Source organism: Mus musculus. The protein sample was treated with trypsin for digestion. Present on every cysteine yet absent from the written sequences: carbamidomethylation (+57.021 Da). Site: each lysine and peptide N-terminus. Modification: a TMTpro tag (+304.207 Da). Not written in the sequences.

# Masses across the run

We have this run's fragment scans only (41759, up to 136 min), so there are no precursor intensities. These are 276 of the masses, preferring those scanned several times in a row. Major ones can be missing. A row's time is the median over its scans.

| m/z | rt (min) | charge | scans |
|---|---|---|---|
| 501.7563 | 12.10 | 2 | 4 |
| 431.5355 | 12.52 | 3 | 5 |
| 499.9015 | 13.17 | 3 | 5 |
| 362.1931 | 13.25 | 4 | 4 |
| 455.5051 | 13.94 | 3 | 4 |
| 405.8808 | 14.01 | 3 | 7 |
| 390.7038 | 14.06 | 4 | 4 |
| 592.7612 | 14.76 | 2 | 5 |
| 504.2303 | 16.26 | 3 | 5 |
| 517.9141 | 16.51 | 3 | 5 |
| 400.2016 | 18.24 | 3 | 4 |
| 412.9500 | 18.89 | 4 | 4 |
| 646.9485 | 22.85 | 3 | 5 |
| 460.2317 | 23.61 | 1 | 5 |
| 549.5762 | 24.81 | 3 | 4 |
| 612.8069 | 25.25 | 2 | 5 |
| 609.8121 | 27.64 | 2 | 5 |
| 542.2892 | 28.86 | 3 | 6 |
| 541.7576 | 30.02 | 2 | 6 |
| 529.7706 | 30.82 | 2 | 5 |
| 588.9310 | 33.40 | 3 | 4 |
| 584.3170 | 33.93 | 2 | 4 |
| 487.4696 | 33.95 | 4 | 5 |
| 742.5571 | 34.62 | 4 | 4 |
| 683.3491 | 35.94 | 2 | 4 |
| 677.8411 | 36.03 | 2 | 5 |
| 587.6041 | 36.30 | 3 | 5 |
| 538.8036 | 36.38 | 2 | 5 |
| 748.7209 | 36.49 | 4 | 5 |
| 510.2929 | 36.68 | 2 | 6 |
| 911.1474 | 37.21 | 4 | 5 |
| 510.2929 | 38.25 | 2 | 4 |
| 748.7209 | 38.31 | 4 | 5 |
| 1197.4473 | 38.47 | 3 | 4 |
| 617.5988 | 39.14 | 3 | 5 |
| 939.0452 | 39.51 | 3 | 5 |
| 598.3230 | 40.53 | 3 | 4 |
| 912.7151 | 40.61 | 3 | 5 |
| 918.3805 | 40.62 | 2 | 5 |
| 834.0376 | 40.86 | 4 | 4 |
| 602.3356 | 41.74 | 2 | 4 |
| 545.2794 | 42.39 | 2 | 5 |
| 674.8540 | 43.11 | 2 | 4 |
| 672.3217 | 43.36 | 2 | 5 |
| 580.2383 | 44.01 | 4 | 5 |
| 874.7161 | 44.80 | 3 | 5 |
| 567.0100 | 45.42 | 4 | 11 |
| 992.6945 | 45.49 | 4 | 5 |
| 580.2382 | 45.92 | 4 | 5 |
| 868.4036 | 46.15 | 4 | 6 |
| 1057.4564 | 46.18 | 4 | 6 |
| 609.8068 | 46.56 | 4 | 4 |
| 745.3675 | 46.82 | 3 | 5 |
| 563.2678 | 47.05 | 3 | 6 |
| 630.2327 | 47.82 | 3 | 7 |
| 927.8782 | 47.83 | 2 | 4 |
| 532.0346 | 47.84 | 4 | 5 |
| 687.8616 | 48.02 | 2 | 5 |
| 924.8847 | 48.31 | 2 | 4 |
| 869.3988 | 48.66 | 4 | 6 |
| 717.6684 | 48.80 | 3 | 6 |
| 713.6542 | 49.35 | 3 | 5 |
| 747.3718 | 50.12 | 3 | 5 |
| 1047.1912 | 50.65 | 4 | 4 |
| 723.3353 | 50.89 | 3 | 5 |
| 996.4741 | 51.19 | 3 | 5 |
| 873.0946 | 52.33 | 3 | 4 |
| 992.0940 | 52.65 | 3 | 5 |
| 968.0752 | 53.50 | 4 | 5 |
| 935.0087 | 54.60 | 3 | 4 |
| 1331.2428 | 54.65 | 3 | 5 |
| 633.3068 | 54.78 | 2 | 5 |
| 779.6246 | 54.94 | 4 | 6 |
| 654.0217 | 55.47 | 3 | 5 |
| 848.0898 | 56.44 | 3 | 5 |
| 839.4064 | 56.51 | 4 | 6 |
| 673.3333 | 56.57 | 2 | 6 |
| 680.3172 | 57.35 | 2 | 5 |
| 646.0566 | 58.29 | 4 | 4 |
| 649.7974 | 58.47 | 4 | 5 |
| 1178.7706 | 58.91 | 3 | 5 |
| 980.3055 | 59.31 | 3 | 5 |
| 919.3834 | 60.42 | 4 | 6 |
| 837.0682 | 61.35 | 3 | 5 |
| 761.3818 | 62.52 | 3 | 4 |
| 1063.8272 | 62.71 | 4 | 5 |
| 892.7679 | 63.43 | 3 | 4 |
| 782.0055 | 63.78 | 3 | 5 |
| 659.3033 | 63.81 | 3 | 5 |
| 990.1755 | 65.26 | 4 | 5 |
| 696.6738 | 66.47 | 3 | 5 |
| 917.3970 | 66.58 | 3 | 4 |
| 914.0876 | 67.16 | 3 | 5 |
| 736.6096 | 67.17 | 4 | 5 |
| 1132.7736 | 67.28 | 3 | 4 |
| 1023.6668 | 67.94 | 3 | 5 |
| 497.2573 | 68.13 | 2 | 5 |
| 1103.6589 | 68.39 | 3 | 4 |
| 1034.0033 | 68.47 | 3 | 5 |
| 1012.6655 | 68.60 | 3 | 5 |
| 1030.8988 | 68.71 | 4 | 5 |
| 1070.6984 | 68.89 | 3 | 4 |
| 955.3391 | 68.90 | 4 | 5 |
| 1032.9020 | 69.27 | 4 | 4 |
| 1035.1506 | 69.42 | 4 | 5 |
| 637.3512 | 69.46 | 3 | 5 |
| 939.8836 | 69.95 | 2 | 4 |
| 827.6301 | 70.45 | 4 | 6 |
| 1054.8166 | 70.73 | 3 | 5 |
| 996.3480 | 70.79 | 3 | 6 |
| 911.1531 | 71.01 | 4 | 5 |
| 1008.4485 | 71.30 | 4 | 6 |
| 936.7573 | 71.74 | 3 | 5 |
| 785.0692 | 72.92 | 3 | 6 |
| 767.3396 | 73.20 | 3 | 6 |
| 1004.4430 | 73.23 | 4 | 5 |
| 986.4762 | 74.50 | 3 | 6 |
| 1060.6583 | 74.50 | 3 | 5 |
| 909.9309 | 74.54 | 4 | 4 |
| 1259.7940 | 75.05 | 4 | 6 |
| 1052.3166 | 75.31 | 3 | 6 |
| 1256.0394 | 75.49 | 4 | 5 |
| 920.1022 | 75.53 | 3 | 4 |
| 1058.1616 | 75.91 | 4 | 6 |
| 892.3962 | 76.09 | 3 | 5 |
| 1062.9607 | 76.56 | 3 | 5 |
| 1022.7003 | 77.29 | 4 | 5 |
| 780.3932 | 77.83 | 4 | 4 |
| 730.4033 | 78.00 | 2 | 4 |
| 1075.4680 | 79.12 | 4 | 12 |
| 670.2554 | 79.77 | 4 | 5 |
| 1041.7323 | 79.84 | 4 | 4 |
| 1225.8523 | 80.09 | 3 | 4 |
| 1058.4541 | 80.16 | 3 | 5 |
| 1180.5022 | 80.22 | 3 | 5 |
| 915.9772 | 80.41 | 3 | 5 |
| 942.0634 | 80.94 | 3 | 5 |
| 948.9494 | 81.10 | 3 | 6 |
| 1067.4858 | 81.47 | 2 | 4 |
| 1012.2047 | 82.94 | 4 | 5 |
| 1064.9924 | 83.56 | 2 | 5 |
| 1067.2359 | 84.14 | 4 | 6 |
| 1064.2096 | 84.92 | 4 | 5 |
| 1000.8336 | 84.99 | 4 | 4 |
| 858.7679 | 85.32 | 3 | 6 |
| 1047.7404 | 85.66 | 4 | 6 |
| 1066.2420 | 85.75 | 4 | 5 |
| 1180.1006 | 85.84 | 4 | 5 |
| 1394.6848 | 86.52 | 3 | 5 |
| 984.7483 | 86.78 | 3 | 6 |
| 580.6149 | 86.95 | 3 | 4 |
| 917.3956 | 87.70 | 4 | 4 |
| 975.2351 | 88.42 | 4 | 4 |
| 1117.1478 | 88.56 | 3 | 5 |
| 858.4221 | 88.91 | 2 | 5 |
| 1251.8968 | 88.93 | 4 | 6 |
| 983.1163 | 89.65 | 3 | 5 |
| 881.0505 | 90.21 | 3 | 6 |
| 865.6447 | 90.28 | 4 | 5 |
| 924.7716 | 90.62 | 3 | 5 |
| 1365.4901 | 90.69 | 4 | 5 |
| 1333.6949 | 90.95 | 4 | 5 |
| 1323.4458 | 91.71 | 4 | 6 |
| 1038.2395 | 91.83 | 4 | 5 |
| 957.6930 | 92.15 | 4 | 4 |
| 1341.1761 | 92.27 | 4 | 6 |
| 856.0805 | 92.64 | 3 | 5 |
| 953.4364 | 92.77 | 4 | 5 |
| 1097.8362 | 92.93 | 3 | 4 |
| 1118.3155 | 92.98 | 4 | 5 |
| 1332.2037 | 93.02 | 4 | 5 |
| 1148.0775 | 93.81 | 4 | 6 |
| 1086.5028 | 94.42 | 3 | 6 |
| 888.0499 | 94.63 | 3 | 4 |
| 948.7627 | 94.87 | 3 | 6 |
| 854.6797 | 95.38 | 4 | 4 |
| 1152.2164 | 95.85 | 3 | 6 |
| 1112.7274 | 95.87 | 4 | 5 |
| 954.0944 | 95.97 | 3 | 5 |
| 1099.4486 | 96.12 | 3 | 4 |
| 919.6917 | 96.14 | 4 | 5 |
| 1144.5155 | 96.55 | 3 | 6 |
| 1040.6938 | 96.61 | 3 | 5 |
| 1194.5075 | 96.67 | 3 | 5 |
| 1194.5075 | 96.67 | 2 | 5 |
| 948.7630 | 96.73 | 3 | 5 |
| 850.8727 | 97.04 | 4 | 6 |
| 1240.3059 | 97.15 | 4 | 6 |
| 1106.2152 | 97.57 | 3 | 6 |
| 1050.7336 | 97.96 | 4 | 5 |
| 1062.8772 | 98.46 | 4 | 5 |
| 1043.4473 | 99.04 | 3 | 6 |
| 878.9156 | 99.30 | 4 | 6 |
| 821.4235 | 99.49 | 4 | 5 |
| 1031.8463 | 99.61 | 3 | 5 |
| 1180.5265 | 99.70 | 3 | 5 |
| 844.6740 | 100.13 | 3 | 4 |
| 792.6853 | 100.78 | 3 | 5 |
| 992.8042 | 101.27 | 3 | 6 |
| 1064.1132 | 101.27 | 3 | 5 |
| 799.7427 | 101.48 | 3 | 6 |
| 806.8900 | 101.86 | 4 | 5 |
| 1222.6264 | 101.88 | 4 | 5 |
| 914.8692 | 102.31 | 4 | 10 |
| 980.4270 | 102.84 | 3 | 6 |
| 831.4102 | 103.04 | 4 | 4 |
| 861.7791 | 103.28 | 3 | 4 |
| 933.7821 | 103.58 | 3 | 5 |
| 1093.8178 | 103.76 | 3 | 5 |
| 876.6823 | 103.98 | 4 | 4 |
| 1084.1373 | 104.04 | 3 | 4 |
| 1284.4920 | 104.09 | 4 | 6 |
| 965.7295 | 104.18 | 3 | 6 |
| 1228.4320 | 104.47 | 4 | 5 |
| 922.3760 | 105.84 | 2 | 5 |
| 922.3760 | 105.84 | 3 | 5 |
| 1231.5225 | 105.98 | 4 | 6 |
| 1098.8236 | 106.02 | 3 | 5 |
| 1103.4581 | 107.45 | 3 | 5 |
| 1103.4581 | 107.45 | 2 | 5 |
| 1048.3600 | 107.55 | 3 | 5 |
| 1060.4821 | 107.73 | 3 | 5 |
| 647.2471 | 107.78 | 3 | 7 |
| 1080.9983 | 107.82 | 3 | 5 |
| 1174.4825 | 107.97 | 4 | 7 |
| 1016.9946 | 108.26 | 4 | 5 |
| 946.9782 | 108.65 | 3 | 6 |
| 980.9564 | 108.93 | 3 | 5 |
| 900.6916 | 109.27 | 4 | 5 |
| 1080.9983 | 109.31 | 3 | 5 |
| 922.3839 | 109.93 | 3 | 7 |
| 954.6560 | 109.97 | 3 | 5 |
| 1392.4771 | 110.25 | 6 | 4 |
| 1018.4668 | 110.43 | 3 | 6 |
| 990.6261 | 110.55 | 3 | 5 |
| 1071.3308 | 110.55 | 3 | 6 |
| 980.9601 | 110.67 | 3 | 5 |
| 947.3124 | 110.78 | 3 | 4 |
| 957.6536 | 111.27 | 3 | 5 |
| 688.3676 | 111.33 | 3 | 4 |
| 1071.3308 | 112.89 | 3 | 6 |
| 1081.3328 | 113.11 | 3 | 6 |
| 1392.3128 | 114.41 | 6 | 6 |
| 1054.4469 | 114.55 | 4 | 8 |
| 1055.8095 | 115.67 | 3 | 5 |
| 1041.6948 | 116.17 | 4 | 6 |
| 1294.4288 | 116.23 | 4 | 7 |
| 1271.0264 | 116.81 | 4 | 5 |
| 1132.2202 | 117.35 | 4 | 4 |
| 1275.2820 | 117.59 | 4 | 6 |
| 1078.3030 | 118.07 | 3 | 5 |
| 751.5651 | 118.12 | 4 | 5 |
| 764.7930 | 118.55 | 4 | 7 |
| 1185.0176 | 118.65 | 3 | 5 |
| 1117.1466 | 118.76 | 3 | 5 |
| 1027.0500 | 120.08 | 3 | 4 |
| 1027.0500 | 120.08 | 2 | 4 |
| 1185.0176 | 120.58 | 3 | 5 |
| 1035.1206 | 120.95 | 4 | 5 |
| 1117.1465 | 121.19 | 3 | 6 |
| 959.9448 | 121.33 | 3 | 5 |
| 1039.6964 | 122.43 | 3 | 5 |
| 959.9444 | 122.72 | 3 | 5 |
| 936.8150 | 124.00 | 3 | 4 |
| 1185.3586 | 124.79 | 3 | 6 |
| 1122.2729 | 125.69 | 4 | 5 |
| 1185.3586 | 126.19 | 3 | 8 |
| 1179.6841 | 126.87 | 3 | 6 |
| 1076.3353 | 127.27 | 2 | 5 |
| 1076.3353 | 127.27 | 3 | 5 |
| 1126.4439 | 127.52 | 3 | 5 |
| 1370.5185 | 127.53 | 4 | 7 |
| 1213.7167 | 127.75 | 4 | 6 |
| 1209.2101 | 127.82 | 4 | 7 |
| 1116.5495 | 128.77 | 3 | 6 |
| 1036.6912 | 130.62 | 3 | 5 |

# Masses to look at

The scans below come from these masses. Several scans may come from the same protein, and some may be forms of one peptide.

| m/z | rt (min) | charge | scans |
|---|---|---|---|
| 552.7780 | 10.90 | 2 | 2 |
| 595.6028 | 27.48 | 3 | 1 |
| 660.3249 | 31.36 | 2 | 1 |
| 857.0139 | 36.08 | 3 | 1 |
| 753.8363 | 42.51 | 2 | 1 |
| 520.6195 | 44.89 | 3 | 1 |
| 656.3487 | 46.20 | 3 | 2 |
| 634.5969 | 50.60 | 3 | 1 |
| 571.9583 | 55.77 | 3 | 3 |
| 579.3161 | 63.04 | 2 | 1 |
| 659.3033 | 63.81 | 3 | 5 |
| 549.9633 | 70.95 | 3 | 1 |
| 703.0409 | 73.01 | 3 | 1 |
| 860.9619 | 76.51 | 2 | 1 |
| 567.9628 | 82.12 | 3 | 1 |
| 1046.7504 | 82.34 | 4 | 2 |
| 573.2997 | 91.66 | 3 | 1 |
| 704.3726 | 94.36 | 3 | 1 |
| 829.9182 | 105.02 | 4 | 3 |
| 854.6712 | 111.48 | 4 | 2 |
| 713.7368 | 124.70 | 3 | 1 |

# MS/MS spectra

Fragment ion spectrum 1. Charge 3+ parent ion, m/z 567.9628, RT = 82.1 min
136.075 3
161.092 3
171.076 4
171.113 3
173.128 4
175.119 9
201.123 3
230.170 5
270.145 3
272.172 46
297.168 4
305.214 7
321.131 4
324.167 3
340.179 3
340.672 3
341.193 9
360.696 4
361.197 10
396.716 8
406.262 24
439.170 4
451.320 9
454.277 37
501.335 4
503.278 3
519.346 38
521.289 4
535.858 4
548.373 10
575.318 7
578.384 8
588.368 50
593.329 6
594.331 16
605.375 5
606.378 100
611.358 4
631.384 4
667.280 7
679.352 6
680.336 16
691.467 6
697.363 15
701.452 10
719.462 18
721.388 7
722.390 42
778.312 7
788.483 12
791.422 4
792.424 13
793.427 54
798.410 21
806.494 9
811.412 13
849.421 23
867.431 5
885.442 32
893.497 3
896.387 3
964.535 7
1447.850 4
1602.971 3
Potential peptides: {"TLSISTQDLS(+79.97)PR": "high"}
From: Kinesin light chain 3 (Klc3, Q91W40)
Interpreted peaks: 175.119 (y1), 272.172 (y2), 439.170 (y3), 667.280 (y5), 896.387 (y7), 406.262 (b1), 519.346 (b2), 606.378 (b3), 719.462 (b4), 806.494 (b5), 341.193 (y3-H3PO4), 454.277 (y4-H3PO4), 697.363 (y6-H3PO4), 778.312 (y6-NH3), 798.410 (y7-H3PO4), 885.442 (y8-H3PO4), 501.335 (b2-H2O), 588.368 (b3-H2O), 701.452 (b4-H2O), 788.483 (b5-H2O), 578.384 (a3), 691.467 (a4), 173.128 (LS-CO internal), 201.123 (LS internal), 305.214 (cleaved tag)

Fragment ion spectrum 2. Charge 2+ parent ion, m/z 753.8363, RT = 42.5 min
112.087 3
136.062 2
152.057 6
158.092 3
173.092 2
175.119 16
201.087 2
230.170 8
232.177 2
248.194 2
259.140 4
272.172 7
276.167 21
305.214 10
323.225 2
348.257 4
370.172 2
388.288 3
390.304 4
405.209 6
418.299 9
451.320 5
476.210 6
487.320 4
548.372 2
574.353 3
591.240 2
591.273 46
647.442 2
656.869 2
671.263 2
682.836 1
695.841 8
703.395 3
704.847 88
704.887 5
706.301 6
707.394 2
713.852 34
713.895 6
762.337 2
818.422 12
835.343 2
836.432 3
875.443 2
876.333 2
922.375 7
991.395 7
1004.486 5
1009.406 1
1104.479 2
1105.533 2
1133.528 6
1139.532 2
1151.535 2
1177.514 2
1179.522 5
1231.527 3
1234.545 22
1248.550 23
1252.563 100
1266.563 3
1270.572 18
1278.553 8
Potential peptides: {"IS(+79.97)SEDGEETR": "high"}
From: DENN domain-containing protein 1B (Dennd1b, Q3U1T9)
Interpreted peaks: 175.119 (y1), 276.167 (y2), 405.209 (y3), 591.273 (y5), 706.301 (y6), 835.343 (y7), 922.375 (y8), 418.299 (b1), 158.092 (y1-NH3), 259.140 (y2-NH3), 991.395 (y9-H3PO4), 487.320 (b2-H3PO4), 574.353 (b3-H3PO4), 703.395 (b4-H3PO4), 818.422 (b5-H3PO4), 875.443 (b6-H3PO4), 1004.486 (b7-H3PO4), 1133.528 (b8-H3PO4), 390.304 (a1), 704.847 (precursor-H3PO4(2+)), 112.087 (imm. R-NH3), 305.214 (cleaved tag)

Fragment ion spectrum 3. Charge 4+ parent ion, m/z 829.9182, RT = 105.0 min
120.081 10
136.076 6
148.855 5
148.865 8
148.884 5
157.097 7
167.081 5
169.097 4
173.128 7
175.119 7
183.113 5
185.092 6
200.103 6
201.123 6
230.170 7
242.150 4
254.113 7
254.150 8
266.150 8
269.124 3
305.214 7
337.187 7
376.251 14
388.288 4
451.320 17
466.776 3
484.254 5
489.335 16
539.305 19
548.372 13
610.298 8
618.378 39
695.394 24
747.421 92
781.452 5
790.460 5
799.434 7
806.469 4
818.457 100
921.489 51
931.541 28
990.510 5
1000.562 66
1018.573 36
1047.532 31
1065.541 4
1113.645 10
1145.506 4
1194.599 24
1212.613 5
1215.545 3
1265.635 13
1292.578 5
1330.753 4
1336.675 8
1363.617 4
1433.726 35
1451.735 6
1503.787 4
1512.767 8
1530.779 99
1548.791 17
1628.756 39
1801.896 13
Potential peptides: {"ALEEALSIQASPSSPPAAFGS(+79.97)PEGVGGHLR": "high"}
From: TNFAIP3-interacting protein 1 (Tnip1, Q9WUU8)
Interpreted peaks: 175.119 (y1), 539.305 (y5), 695.394 (y7), 921.489 (y9), 1145.506 (y11), 1292.578 (y12), 1363.617 (y13), 1628.756 (y16), 376.251 (b1), 489.335 (b2), 618.378 (b3), 747.421 (b4), 818.457 (b5), 931.541 (b6), 1018.573 (b7), 1330.753 (b10), 990.510 (y10-H3PO4), 1047.532 (y11-H3PO4), 1194.599 (y12-H3PO4), 1265.635 (y13-H3PO4), 1336.675 (y14-H3PO4), 1433.726 (y15-H3PO4), 1530.779 (y16-H3PO4), 1801.896 (y19-H3PO4), 1000.562 (b7-H2O), 1113.645 (b8-H2O), 790.460 (a5), 157.097 (GV internal), 167.081 (SP-H2O internal), 169.097 (PA internal), 173.128 (LS-CO internal), 183.113 (LS-H2O internal), 185.092 (SP internal), 200.103 (QA internal), 201.123 (LS internal), 242.150 (IQ internal), 266.150 (PPA internal), 337.187 (PPAA internal), 484.254 (PPAAF internal), 120.081 (imm. F), 305.214 (cleaved tag)

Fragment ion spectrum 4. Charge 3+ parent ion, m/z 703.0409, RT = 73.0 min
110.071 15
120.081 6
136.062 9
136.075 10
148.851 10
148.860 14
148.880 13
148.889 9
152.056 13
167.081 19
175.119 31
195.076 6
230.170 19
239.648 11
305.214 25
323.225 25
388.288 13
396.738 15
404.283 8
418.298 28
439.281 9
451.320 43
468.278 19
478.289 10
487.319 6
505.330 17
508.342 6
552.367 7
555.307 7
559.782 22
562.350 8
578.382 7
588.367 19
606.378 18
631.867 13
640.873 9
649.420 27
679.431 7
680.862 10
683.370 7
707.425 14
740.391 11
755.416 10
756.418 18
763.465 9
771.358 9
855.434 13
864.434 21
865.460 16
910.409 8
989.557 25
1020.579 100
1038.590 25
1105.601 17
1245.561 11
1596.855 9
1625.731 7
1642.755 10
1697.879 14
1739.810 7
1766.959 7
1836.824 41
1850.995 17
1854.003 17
Potential peptides: {"VRYS(+79.97)LDPENPTK": "high"}
From: Large ribosomal subunit protein uL22 (Rpl17, Q9CPR4)
Interpreted peaks: 451.320 (y1), 552.367 (y2), 649.420 (y3), 763.465 (y4), 989.557 (y6), 404.283 (b1), 559.782 (b6(2+)), 396.738 (b4-H3PO4(2+)), 1020.579 (b6-H3PO4), 680.862 (b9-H3PO4(2+)), 136.075 (imm. Y), 305.214 (cleaved tag)

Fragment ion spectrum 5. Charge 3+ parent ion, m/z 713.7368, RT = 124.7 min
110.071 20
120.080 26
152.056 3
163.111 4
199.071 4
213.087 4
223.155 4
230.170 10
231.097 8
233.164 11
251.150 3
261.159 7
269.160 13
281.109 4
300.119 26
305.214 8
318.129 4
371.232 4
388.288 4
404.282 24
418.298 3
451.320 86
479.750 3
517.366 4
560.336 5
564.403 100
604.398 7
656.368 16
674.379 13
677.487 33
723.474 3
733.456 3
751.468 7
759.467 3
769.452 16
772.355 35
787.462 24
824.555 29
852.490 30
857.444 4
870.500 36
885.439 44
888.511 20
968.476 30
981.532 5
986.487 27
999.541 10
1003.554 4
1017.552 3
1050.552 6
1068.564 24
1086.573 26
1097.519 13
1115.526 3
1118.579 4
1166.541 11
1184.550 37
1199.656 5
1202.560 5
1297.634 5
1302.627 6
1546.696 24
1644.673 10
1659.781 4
Potential peptides: {"VSS(+79.97)GGLTESLFILK": "medium", "VS(+79.97)SGGLTESLFILK": "very low"}
From: DENN domain-containing protein 1B (Dennd1b, Q3U1T9)
Interpreted peaks for the first candidate: 451.320 (y1), 564.403 (y2), 677.487 (y3), 824.555 (y4), 404.282 (b1), 772.355 (b5), 885.439 (b6), 986.487 (b7), 1115.526 (b8), 1202.560 (b9), 560.336 (b3-H3PO4), 674.379 (b5-H3PO4), 787.462 (b6-H3PO4), 888.511 (b7-H3PO4), 968.476 (b7-H2O), 1017.552 (b8-H3PO4), 1097.519 (b8-H2O), 1184.550 (b9-H2O), 1297.634 (b10-H2O), 857.444 (a6), 213.087 (TE-H2O internal), 231.097 (TE internal), 233.164 (LF-CO internal), 261.159 (LF internal), 300.119 (TES-H2O internal), 318.129 (TES internal), 120.080 (imm. F), 305.214 (cleaved tag)

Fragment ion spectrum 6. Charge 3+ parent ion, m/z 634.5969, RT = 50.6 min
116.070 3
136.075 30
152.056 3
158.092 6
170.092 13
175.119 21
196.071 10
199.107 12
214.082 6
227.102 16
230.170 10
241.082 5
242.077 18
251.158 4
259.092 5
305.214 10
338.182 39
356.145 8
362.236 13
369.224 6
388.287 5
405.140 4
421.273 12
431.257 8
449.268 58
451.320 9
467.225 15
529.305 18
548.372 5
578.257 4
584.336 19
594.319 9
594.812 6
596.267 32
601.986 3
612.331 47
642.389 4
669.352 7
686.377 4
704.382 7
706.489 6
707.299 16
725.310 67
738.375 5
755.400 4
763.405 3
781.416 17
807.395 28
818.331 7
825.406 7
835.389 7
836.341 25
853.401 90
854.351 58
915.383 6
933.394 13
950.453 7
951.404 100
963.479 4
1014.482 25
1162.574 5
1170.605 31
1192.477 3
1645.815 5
Potential peptides: {"GSYGS(+79.97)DPEEEEYR": "high"}
From: Tight junction protein 2 (Tjp2, Q9Z0U1)
Interpreted peaks: 175.119 (y1), 338.182 (y2), 467.225 (y3), 596.267 (y4), 725.310 (y5), 854.351 (y6), 951.404 (y7), 362.236 (b1), 449.268 (b2), 612.331 (b3), 669.352 (b4), 158.092 (y1-NH3), 578.257 (y4-H2O), 707.299 (y5-H2O), 933.394 (y7-H2O), 1192.477 (y10-H3PO4), 431.257 (b2-H2O), 594.319 (b3-H2O), 738.375 (b5-H3PO4), 853.401 (b6-H3PO4), 950.453 (b7-H3PO4), 421.273 (a2), 584.336 (a3), 199.107 (PE-CO internal), 227.102 (PE internal), 241.082 (EE-H2O internal), 259.092 (EE internal), 356.145 (PEE internal), 136.075 (imm. Y), 305.214 (cleaved tag)

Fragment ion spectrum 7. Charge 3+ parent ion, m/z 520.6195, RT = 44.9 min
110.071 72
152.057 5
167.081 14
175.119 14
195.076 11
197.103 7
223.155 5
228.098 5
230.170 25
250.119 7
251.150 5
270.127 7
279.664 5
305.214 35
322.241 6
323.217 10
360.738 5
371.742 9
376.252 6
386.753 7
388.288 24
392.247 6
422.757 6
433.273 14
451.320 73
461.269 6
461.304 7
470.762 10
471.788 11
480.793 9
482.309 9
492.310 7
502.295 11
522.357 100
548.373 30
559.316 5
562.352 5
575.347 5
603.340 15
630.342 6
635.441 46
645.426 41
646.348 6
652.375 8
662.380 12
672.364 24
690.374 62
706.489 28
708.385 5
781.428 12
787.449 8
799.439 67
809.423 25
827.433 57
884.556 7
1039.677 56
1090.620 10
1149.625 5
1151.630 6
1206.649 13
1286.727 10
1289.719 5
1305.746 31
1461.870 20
Potential peptides: {"QS(+79.97)TSHLAK": "medium", "QST(+79.97)SHLAK": "very low", "QSTS(+79.97)HLAK": "very low"}
From: Sorting nexin-11 (Snx11, Q91WL6)
Interpreted peaks for the first candidate: 451.320 (y1), 522.357 (y2), 635.441 (y3), 386.753 (y4(2+)), 480.793 (y6(2+)), 433.273 (b1), 471.788 (y6-H2O(2+)), 502.295 (b2-H3PO4), 603.340 (b3-H3PO4), 690.374 (b4-H3PO4), 827.433 (b5-H3PO4), 470.762 (b6-H3PO4(2+)), 223.155 (HL-CO internal), 251.150 (HL internal), 110.071 (imm. H), 305.214 (cleaved tag)

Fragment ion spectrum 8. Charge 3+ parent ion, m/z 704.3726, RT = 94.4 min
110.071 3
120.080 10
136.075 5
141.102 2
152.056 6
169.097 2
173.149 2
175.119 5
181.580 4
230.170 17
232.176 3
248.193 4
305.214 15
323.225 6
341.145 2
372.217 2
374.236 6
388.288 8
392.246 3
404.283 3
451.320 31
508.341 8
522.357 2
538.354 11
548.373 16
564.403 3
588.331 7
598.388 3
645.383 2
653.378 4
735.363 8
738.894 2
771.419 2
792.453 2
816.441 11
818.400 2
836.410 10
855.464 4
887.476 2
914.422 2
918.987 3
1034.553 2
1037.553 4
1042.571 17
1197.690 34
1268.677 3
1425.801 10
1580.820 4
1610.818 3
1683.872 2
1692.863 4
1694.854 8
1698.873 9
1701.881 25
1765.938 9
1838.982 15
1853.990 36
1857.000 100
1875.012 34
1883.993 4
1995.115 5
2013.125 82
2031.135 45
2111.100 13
Potential peptides: no confident match

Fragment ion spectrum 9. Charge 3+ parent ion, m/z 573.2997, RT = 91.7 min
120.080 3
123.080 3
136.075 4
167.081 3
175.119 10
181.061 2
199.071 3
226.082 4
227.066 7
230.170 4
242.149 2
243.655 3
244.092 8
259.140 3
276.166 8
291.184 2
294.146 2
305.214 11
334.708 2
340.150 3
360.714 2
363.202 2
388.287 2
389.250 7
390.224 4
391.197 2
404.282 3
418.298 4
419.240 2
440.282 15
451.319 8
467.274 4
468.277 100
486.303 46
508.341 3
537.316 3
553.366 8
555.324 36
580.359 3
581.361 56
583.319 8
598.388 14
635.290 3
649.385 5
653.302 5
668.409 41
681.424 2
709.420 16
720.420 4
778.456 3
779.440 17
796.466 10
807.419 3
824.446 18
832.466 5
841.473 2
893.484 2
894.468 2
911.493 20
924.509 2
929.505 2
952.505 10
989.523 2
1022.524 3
Potential peptides: {"YLQDQLS(+79.97)PLTR": "high"}
From: TNFAIP3-interacting protein 1 (Tnip1, Q9WUU8)
Interpreted peaks: 175.119 (y1), 276.166 (y2), 389.250 (y3), 486.303 (y4), 243.655 (y4(2+)), 653.302 (y5), 468.277 (b1), 581.361 (b2), 709.420 (b3), 824.446 (b4), 952.505 (b5), 259.140 (y2-NH3), 555.324 (y5-H3PO4), 635.290 (y5-H2O), 668.409 (y6-H3PO4), 334.708 (y6-H3PO4(2+)), 796.466 (y7-H3PO4), 911.493 (y8-H3PO4), 807.419 (b4-NH3), 440.282 (a1), 553.366 (a2), 681.424 (a3), 924.509 (a5), 242.149 (LQ internal), 244.092 (QD internal), 136.075 (imm. Y), 305.214 (cleaved tag)

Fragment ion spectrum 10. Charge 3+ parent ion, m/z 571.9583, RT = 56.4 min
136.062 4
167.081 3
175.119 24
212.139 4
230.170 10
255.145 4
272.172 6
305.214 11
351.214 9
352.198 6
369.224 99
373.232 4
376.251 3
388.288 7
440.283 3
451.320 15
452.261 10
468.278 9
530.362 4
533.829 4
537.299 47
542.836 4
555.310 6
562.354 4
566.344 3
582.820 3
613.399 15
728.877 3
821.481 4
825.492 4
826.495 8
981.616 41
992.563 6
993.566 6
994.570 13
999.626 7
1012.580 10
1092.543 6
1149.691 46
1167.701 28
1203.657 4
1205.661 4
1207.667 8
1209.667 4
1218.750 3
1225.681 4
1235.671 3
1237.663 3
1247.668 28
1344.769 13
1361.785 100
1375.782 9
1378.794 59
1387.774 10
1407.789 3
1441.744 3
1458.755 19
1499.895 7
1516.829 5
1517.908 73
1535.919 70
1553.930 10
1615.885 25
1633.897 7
Potential peptides: {"YS(+79.97)PKT(+79.97)PPR": "high"}
From: E3 SUMO-protein ligase RanBP2 (Ranbp2, Q9ERU9)
Interpreted peaks: 175.119 (y1), 272.172 (y2), 369.224 (y3), 468.278 (b1), 582.820 (b4(2+)), 255.145 (y2-NH3), 351.214 (y3-H2O), 352.198 (y3-NH3), 452.261 (y4-H3PO4), 981.616 (y6-H3PO4), 537.299 (b2-H3PO4), 533.829 (b4-H3PO4(2+)), 1247.668 (b5-H3PO4), 440.283 (a1), 305.214 (cleaved tag)

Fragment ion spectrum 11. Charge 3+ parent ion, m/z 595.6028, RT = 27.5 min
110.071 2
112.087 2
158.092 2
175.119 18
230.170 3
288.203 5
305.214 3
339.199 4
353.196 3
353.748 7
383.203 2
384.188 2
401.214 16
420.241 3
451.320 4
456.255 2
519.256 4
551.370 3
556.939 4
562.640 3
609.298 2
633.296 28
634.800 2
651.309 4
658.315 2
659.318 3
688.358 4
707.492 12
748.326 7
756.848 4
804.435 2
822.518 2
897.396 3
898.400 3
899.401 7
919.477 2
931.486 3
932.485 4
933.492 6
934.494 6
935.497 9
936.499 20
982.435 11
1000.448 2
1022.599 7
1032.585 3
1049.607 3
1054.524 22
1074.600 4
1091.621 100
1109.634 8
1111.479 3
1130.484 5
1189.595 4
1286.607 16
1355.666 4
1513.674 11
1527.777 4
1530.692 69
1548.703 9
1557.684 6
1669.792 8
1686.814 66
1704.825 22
Potential peptides: {"DREPHDYS(+79.97)PER": "high"}
From: Fibrosin-like 1 (Fbrsl1, E9Q9T0)
Interpreted peaks: 175.119 (y1), 401.214 (y3), 420.241 (b1), 353.196 (b3(2+)), 1054.524 (b6), 609.298 (b7(2+)), 158.092 (y1-NH3), 383.203 (y3-H2O), 384.188 (y3-NH3), 633.296 (y5-H3PO4), 748.326 (y6-H3PO4), 982.435 (y8-H3PO4), 1111.479 (y9-H3PO4), 688.358 (b3-NH3), 519.256 (b6-NH3(2+)), 1286.607 (b8-H3PO4), 756.848 (b10-H3PO4(2+)), 110.071 (imm. H), 112.087 (imm. R-NH3), 305.214 (cleaved tag)

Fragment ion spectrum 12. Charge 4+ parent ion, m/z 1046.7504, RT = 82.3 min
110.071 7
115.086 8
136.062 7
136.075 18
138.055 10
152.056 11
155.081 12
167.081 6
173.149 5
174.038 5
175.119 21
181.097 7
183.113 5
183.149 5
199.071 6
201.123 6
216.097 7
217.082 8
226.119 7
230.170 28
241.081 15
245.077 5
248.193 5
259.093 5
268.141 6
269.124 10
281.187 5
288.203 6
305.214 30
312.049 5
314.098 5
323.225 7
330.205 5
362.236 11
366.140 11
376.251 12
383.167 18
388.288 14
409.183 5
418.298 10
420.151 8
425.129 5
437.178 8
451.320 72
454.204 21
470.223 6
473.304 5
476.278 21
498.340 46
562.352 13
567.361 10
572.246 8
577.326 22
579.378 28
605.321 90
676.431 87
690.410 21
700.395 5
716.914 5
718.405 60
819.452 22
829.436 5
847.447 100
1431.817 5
Potential peptides: {"GNEIEPGNNAYGSQSDTDASELTSEESKS(+79.97)PLIR": "fairly high"}
From: ATP-dependent translocase ABCB1 (Abcb1b, P06795)
Interpreted peaks: 175.119 (y1), 288.203 (y2), 498.340 (y4), 362.236 (b1), 476.278 (b2), 605.321 (b3), 718.405 (b4), 847.447 (b5), 567.361 (y5-H3PO4), 1431.817 (y10-H3PO4), 700.395 (b4-H2O), 829.436 (b5-H2O), 577.326 (a3), 690.410 (a4), 819.452 (a5), 269.124 (PGN internal), 383.167 (PGNN internal), 454.204 (PGNNA internal), 136.075 (imm. Y), 305.214 (cleaved tag)

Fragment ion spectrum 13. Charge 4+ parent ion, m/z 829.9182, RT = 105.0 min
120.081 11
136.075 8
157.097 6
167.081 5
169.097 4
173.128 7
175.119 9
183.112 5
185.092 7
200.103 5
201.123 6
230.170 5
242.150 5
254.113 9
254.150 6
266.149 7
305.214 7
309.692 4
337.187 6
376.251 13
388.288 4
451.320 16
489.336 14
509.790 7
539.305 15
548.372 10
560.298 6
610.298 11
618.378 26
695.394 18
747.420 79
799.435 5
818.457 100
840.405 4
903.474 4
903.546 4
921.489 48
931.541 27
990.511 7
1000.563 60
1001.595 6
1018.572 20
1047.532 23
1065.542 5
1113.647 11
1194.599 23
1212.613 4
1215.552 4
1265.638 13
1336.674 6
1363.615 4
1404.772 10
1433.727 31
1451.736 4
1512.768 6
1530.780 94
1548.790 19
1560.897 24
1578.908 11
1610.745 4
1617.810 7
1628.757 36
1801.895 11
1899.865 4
The same precursor as scan 3 and at about the same time. Shared peaks include scan 3's b6, b7, y1, y5, y7, y9, y13 and y16.
Potential peptides: {"ALEEALSIQASPSSPPAAFGS(+79.97)PEGVGGHLR": "high"}
From: TNFAIP3-interacting protein 1 (Tnip1, Q9WUU8)
Interpreted peaks: 175.119 (y1), 539.305 (y5), 695.394 (y7), 921.489 (y9), 1363.615 (y13), 1628.757 (y16), 1899.865 (y19), 376.251 (b1), 489.336 (b2), 618.378 (b3), 747.420 (b4), 818.457 (b5), 931.541 (b6), 1018.572 (b7), 903.474 (y9-H2O), 990.511 (y10-H3PO4), 1047.532 (y11-H3PO4), 1194.599 (y12-H3PO4), 1265.638 (y13-H3PO4), 1336.674 (y14-H3PO4), 1433.727 (y15-H3PO4), 1530.780 (y16-H3PO4), 1610.745 (y16-H2O), 1617.810 (y17-H3PO4), 1801.895 (y19-H3PO4), 1000.563 (b7-H2O), 1113.647 (b8-H2O), 903.546 (a6), 157.097 (GV internal), 167.081 (SP-H2O internal), 169.097 (PA internal), 173.128 (LS-CO internal), 183.112 (LS-H2O internal), 185.092 (SP internal), 200.103 (QA internal), 201.123 (LS internal), 242.150 (IQ internal), 266.149 (PPA internal), 337.187 (PPAA internal), 120.081 (imm. F), 305.214 (cleaved tag)

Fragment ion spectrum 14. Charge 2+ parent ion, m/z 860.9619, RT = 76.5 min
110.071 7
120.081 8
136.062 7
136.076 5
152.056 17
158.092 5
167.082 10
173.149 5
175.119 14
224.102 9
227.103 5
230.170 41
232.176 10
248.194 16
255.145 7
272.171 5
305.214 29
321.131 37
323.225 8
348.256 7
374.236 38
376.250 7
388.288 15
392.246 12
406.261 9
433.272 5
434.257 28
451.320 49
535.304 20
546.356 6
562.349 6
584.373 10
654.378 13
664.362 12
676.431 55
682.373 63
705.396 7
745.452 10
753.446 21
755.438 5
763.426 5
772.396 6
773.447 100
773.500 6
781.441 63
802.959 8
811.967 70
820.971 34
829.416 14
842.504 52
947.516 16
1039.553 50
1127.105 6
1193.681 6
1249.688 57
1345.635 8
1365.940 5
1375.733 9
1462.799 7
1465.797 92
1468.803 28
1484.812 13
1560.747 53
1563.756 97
Potential peptides: {"ETFVPS(+79.97)PQK": "high"}
From: CASP8-associated protein 2 (Casp8ap2, Q9WUF3)
Interpreted peaks: 451.320 (y1), 676.431 (y3), 1039.553 (y6), 434.257 (b1), 535.304 (b2), 682.373 (b3), 781.441 (b4), 562.349 (y2-NH3), 745.452 (y4-H3PO4), 842.504 (y5-H3PO4), 664.362 (b3-H2O), 763.426 (b4-H2O), 947.516 (b6-H3PO4), 406.261 (a1), 654.378 (a3), 753.446 (a4), 811.967 (precursor-H3PO4(2+)), 120.081 (imm. F), 305.214 (cleaved tag)

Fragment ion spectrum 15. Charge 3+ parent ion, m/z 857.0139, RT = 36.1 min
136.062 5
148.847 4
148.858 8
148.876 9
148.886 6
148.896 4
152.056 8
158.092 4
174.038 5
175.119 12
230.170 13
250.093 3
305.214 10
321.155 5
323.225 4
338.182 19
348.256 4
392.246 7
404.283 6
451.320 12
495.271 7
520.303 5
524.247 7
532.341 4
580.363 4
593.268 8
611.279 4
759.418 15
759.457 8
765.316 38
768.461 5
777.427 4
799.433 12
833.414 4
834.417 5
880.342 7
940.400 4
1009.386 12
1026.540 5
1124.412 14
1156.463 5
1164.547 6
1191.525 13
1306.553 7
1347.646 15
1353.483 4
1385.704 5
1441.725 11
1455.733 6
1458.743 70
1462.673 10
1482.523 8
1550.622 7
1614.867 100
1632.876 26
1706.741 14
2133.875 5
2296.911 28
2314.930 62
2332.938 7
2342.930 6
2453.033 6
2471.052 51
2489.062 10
Potential peptides: {"VQGREDENDDEDGDS(+79.97)GEYR": "high"}
From: Histidine-rich calcium-binding protein (Hrc, Q9WVE4)
Interpreted peaks: 175.119 (y1), 338.182 (y2), 524.247 (y4), 404.283 (b1), 532.341 (b2), 495.271 (b6(2+)), 1347.646 (b9), 1462.673 (b10), 1706.741 (b12), 158.092 (y1-NH3), 321.155 (y2-NH3), 593.268 (y5-H3PO4), 765.316 (y7-H3PO4), 880.342 (y8-H3PO4), 1009.386 (y9-H3PO4), 1124.412 (y10-H3PO4), 1353.483 (y12-H3PO4), 1482.523 (y13-H3PO4), 2133.875 (b17-H3PO4), 305.214 (cleaved tag)

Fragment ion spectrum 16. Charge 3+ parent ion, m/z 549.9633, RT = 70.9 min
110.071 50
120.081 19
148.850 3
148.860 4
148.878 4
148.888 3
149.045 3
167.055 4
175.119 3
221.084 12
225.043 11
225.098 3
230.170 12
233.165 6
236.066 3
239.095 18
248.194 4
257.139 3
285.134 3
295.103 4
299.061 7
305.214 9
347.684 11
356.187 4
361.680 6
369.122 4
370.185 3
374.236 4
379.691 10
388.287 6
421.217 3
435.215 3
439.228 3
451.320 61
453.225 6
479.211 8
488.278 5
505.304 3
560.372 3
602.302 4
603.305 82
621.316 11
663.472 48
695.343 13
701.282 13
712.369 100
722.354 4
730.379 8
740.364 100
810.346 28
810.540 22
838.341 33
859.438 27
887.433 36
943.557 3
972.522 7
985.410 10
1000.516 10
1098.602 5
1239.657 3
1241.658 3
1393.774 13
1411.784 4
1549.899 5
Potential peptides: {"S(+79.97)NDHFIVK": "high"}
From: CASP8-associated protein 2 (Casp8ap2, Q9WUF3)
Interpreted peaks: 451.320 (y1), 663.472 (y3), 810.540 (y4), 701.282 (b3), 838.341 (b4), 985.410 (b5), 488.278 (b2-H3PO4), 603.305 (b3-H3PO4), 740.364 (b4-H3PO4), 887.433 (b5-H3PO4), 1000.516 (b6-H3PO4), 810.346 (a4), 257.139 (HF-CO internal), 285.134 (HF internal), 110.071 (imm. H), 120.081 (imm. F), 305.214 (cleaved tag)

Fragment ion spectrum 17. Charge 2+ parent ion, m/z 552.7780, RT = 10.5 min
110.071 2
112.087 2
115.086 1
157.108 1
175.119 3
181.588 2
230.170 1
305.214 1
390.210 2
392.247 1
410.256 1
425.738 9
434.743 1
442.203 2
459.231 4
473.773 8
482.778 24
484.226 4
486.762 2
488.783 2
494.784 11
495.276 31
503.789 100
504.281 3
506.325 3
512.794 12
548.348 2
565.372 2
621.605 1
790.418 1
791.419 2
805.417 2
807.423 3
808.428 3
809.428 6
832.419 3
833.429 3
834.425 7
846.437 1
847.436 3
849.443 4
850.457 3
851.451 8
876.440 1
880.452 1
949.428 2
Potential peptides: {"SRS(+79.97)AGSR": "fairly high", "SRSAGS(+79.97)R": "very low"}
From: Kinesin-like protein KIF23 (Kif23, E9Q5G3)
Interpreted peaks for the first candidate: 175.119 (y1), 390.210 (y4), 392.247 (b1), 548.348 (b2), 157.108 (y1-H2O), 459.231 (y5-H3PO4), 503.789 (precursor-H3PO4(2+)), 112.087 (imm. R-NH3), 305.214 (cleaved tag)

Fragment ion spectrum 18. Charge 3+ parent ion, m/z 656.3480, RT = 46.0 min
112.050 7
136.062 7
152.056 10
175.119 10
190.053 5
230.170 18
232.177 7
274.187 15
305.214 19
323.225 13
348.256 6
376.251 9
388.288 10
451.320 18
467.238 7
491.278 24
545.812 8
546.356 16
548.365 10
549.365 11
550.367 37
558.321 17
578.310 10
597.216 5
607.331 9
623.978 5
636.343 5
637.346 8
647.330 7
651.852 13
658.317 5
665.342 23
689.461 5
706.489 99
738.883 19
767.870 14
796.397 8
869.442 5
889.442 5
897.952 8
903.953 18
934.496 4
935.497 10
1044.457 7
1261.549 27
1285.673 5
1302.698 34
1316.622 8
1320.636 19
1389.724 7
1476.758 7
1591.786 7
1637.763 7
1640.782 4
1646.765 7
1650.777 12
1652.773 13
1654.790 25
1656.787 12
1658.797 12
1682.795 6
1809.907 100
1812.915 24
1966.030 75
Potential peptides: {"ADSSSLVEVRGQCVR": "fairly high"}
From: Ephrin type-A receptor 8 (Epha8, O09127)
Interpreted peaks: 175.119 (y1), 274.187 (y2), 1302.698 (y11), 651.852 (y11(2+)), 1389.724 (y12), 1476.758 (y13), 738.883 (y13(2+)), 1591.786 (y14), 796.397 (y14(2+)), 376.251 (b1), 491.278 (b2), 578.310 (b3), 665.342 (b4), 1285.673 (y11-NH3), 647.330 (b4-H2O), 348.256 (a1), 637.346 (a4), 305.214 (cleaved tag)

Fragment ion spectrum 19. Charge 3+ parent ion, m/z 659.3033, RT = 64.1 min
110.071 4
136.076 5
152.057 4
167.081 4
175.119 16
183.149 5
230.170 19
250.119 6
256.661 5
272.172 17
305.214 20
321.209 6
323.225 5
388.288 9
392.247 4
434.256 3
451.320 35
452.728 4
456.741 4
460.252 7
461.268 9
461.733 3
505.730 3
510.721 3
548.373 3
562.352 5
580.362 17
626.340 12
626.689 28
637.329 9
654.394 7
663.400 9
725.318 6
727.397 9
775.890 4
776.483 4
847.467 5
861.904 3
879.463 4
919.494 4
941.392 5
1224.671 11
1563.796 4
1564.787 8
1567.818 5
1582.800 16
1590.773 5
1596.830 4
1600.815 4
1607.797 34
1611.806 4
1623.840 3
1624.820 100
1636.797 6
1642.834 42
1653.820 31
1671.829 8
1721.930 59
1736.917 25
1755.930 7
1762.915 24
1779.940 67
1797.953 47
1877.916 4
Potential peptides: {"SS(+79.97)PSES(+79.97)PLM(+15.99)EK": "medium", "SS(+79.97)PS(+79.97)ESPLM(+15.99)EK": "very low"}
From: Sodium-dependent phosphate transporter 1 (Slc20a1, Q61609)
Interpreted peaks for the first candidate: 451.320 (y1), 580.362 (y2), 727.397 (y3), 392.247 (b1), 562.352 (y2-H2O), 663.400 (y3-CH4SO), 776.483 (y4-CH4SO), 461.268 (b2-H3PO4), 725.318 (b4-H2O), 941.392 (b6-H3PO4), 305.214 (cleaved tag)

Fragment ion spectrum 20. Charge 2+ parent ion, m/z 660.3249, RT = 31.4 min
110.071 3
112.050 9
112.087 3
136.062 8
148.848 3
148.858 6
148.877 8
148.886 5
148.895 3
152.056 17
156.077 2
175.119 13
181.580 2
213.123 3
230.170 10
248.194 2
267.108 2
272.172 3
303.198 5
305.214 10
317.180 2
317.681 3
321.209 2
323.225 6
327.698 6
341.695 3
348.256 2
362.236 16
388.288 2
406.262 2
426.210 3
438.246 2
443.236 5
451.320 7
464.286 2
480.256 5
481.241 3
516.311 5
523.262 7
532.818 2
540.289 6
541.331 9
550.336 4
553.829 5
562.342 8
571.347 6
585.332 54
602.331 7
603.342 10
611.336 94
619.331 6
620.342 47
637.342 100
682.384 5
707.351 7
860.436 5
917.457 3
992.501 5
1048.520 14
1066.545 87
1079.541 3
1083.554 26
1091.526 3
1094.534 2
Potential peptides: {"GPGS(+79.97)PPPGNR": "high"}
From: GDP-fucose protein O-fucosyltransferase 4 (Fut11, Q8BHC9)
Interpreted peaks: 175.119 (y1), 443.236 (y4), 540.289 (y5), 637.342 (y6), 362.236 (b1), 516.311 (b3), 426.210 (y4-NH3), 523.262 (y5-NH3), 860.436 (y9-H3PO4), 585.332 (b4-H3PO4), 682.384 (b5-H3PO4), 611.336 (precursor-H3PO4(2+)), 112.087 (imm. R-NH3), 305.214 (cleaved tag)

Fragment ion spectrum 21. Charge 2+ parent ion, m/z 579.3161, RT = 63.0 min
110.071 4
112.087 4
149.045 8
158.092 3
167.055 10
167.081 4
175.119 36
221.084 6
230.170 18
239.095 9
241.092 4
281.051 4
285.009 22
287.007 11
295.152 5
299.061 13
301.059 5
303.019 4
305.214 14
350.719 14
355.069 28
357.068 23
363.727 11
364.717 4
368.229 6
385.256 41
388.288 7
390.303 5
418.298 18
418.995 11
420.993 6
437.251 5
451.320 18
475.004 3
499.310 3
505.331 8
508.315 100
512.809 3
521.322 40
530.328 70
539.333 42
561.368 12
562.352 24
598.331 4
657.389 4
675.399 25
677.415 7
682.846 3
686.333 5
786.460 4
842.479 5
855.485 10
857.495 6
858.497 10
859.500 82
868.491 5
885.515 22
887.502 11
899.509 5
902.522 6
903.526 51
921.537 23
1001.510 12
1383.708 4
Potential peptides: {"ISTS(+79.97)PIR": "low", "IST(+79.97)SPIR": "very low"}
From: Titin (Ttn, A2ASS6), if the peptide is right
Interpreted peaks for the first candidate: 175.119 (y1), 385.256 (y3), 418.298 (b1), 505.331 (b2), 158.092 (y1-NH3), 368.229 (y3-NH3), 675.399 (b4-H3PO4), 390.303 (a1), 530.328 (precursor-H3PO4(2+)), 112.087 (imm. R-NH3), 305.214 (cleaved tag)

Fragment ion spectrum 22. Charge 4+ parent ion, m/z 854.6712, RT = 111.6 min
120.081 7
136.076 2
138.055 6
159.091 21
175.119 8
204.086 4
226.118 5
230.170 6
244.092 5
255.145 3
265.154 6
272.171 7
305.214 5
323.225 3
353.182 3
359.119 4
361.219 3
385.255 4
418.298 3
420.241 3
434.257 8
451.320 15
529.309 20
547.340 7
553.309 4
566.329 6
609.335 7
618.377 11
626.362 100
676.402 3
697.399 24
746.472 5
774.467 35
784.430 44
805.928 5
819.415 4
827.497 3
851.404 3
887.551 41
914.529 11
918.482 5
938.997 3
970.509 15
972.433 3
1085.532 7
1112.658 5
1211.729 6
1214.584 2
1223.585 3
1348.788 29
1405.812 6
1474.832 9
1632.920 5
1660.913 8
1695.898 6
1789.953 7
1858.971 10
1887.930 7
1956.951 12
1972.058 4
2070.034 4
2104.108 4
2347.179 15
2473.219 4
Potential peptides: {"ELAGVLPQVHGS(+79.97)WESLNEDWSAPPASVR": "fairly high", "ELAGVLPQVHGSWES(+79.97)LNEDWSAPPASVR": "very low"}
From: CDC42 effector protein 1 (Cdc42ep1, A0A0R4J0S1)
Interpreted peaks for the first candidate: 175.119 (y1), 361.219 (y3), 529.309 (y5), 626.362 (y6), 697.399 (y7), 784.430 (y8), 970.509 (y9), 1085.532 (y10), 1214.584 (y11), 434.257 (b1), 547.340 (b2), 618.377 (b3), 774.467 (b5), 887.551 (b6), 1112.658 (b8), 1211.729 (b9), 1348.788 (b10), 1405.812 (b11), 1887.930 (b14), 1223.585 (b19(2+)), 609.335 (y6-NH3), 1474.832 (b12-H3PO4), 1660.913 (b13-H3PO4), 1789.953 (b14-H3PO4), 1956.951 (b15-H2O), 938.997 (b15-H3PO4(2+)), 2070.034 (b16-H2O), 2104.108 (b17-H3PO4), 746.472 (a5), 226.118 (PQ internal), 244.092 (NE internal), 353.182 (SAPP internal), 359.119 (NED internal), 159.091 (imm. W), 305.214 (cleaved tag)

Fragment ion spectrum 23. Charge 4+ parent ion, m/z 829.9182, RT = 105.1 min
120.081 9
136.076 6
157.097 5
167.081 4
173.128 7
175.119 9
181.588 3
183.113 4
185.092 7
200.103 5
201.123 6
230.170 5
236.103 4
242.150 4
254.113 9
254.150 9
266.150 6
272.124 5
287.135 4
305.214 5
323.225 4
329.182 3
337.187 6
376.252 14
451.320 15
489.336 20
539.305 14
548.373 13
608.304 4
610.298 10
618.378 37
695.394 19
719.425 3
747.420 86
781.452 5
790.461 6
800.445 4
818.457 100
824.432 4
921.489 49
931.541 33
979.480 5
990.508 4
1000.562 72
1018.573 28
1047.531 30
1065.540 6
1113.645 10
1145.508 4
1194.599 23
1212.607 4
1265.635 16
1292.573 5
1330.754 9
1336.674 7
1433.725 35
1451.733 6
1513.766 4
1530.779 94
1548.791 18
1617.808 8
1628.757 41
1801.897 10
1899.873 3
The same precursor as scan 3 and at about the same time. Shared peaks include that scan's b10, y1, y5, y7, y9, y11, y12 and y16.
Potential peptides: {"ALEEALSIQASPSSPPAAFGS(+79.97)PEGVGGHLR": "high"}
From: TNFAIP3-interacting protein 1 (Tnip1, Q9WUU8)
Interpreted peaks: 175.119 (y1), 539.305 (y5), 695.394 (y7), 824.432 (y8), 921.489 (y9), 1145.508 (y11), 1292.573 (y12), 1628.757 (y16), 1899.873 (y19), 376.252 (b1), 489.336 (b2), 618.378 (b3), 747.420 (b4), 818.457 (b5), 931.541 (b6), 1018.573 (b7), 1330.754 (b10), 990.508 (y10-H3PO4), 1047.531 (y11-H3PO4), 1194.599 (y12-H3PO4), 1265.635 (y13-H3PO4), 1336.674 (y14-H3PO4), 1433.725 (y15-H3PO4), 1530.779 (y16-H3PO4), 1617.808 (y17-H3PO4), 1801.897 (y19-H3PO4), 800.445 (b5-H2O), 1000.562 (b7-H2O), 1113.645 (b8-H2O), 719.425 (a4), 790.461 (a5), 157.097 (GV internal), 167.081 (SP-H2O internal), 173.128 (LS-CO internal), 183.113 (LS-H2O internal), 185.092 (SP internal), 200.103 (QA internal), 201.123 (LS internal), 242.150 (IQ internal), 254.113 (SPS-H2O internal), 266.150 (PPA internal), 272.124 (SPS internal), 287.135 (QAS internal), 329.182 (SIQ internal), 337.187 (PPAA internal), 120.081 (imm. F), 305.214 (cleaved tag)

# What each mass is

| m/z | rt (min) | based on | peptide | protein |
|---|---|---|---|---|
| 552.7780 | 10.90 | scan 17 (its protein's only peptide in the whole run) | SRS(+79.97)AGSR (site uncertain) | Kif23 (rests on one peptide) |
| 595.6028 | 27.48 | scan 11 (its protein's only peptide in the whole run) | DREPHDYS(+79.97)PER | Fbrsl1 (rests on one peptide) |
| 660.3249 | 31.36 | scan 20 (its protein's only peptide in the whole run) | GPGS(+79.97)PPPGNR | Fut11 (rests on one peptide) |
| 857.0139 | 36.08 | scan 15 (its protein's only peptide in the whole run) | VQGREDENDDEDGDS(+79.97)GEYR | Hrc (rests on one peptide) |
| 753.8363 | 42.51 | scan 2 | IS(+79.97)SEDGEETR | Dennd1b |
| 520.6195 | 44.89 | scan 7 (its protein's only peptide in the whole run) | QS(+79.97)TSHLAK (site uncertain) | Snx11 (rests on one peptide) |
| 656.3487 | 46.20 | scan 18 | ADSSSLVEVRGQCVR | Epha8 |
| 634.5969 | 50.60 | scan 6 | GSYGS(+79.97)DPEEEEYR | Tjp2 |
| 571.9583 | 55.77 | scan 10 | YS(+79.97)PKT(+79.97)PPR | Ranbp2 |
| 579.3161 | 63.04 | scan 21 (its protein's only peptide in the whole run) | ISTS(+79.97)PIR (only a guess) | Ttn, if the peptide is right (rests on one peptide) |
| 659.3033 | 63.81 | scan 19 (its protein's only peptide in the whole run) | SS(+79.97)PSES(+79.97)PLM(+15.99)EK (site uncertain) | Slc20a1 (rests on one peptide) |
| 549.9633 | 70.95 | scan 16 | S(+79.97)NDHFIVK | Casp8ap2 |
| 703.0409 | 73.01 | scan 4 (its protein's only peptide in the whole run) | VRYS(+79.97)LDPENPTK | Rpl17 (rests on one peptide) |
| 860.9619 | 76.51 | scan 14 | ETFVPS(+79.97)PQK | Casp8ap2 |
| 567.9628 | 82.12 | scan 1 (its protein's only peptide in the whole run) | TLSISTQDLS(+79.97)PR | Klc3 (rests on one peptide) |
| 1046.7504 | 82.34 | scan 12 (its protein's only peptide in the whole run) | GNEIEPGNNAYGSQSDTDASELTSEESKS(+79.97)PLIR | Abcb1b (rests on one peptide) |
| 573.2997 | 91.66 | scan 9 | YLQDQLS(+79.97)PLTR | Tnip1 |
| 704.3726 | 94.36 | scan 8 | not assigned | - |
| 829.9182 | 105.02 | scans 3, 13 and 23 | ALEEALSIQASPSSPPAAFGS(+79.97)PEGVGGHLR | Tnip1 |
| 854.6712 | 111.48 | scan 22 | ELAGVLPQVHGS(+79.97)WESLNEDWSAPPASVR (site uncertain) | Cdc42ep1 |
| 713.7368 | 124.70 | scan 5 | VSS(+79.97)GGLTESLFILK (site uncertain) | Dennd1b |

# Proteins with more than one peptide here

- Scans 2 and 5: 2 peptides of DENN domain-containing protein 1B (Dennd1b, Q3U1T9). These scans cover residues 515-524 and 631-644 of its 766 residues.
- Scans 3, 9, 13 and 23: 2 peptides of TNFAIP3-interacting protein 1 (Tnip1, Q9WUU8). These scans cover residues 410-420 and 435-464 of its 647 residues.
- Scans 14 and 16: 2 peptides of CASP8-associated protein 2 (Casp8ap2, Q9WUF3). These scans cover residues 793-801 and 1516-1523 of its 1962 residues.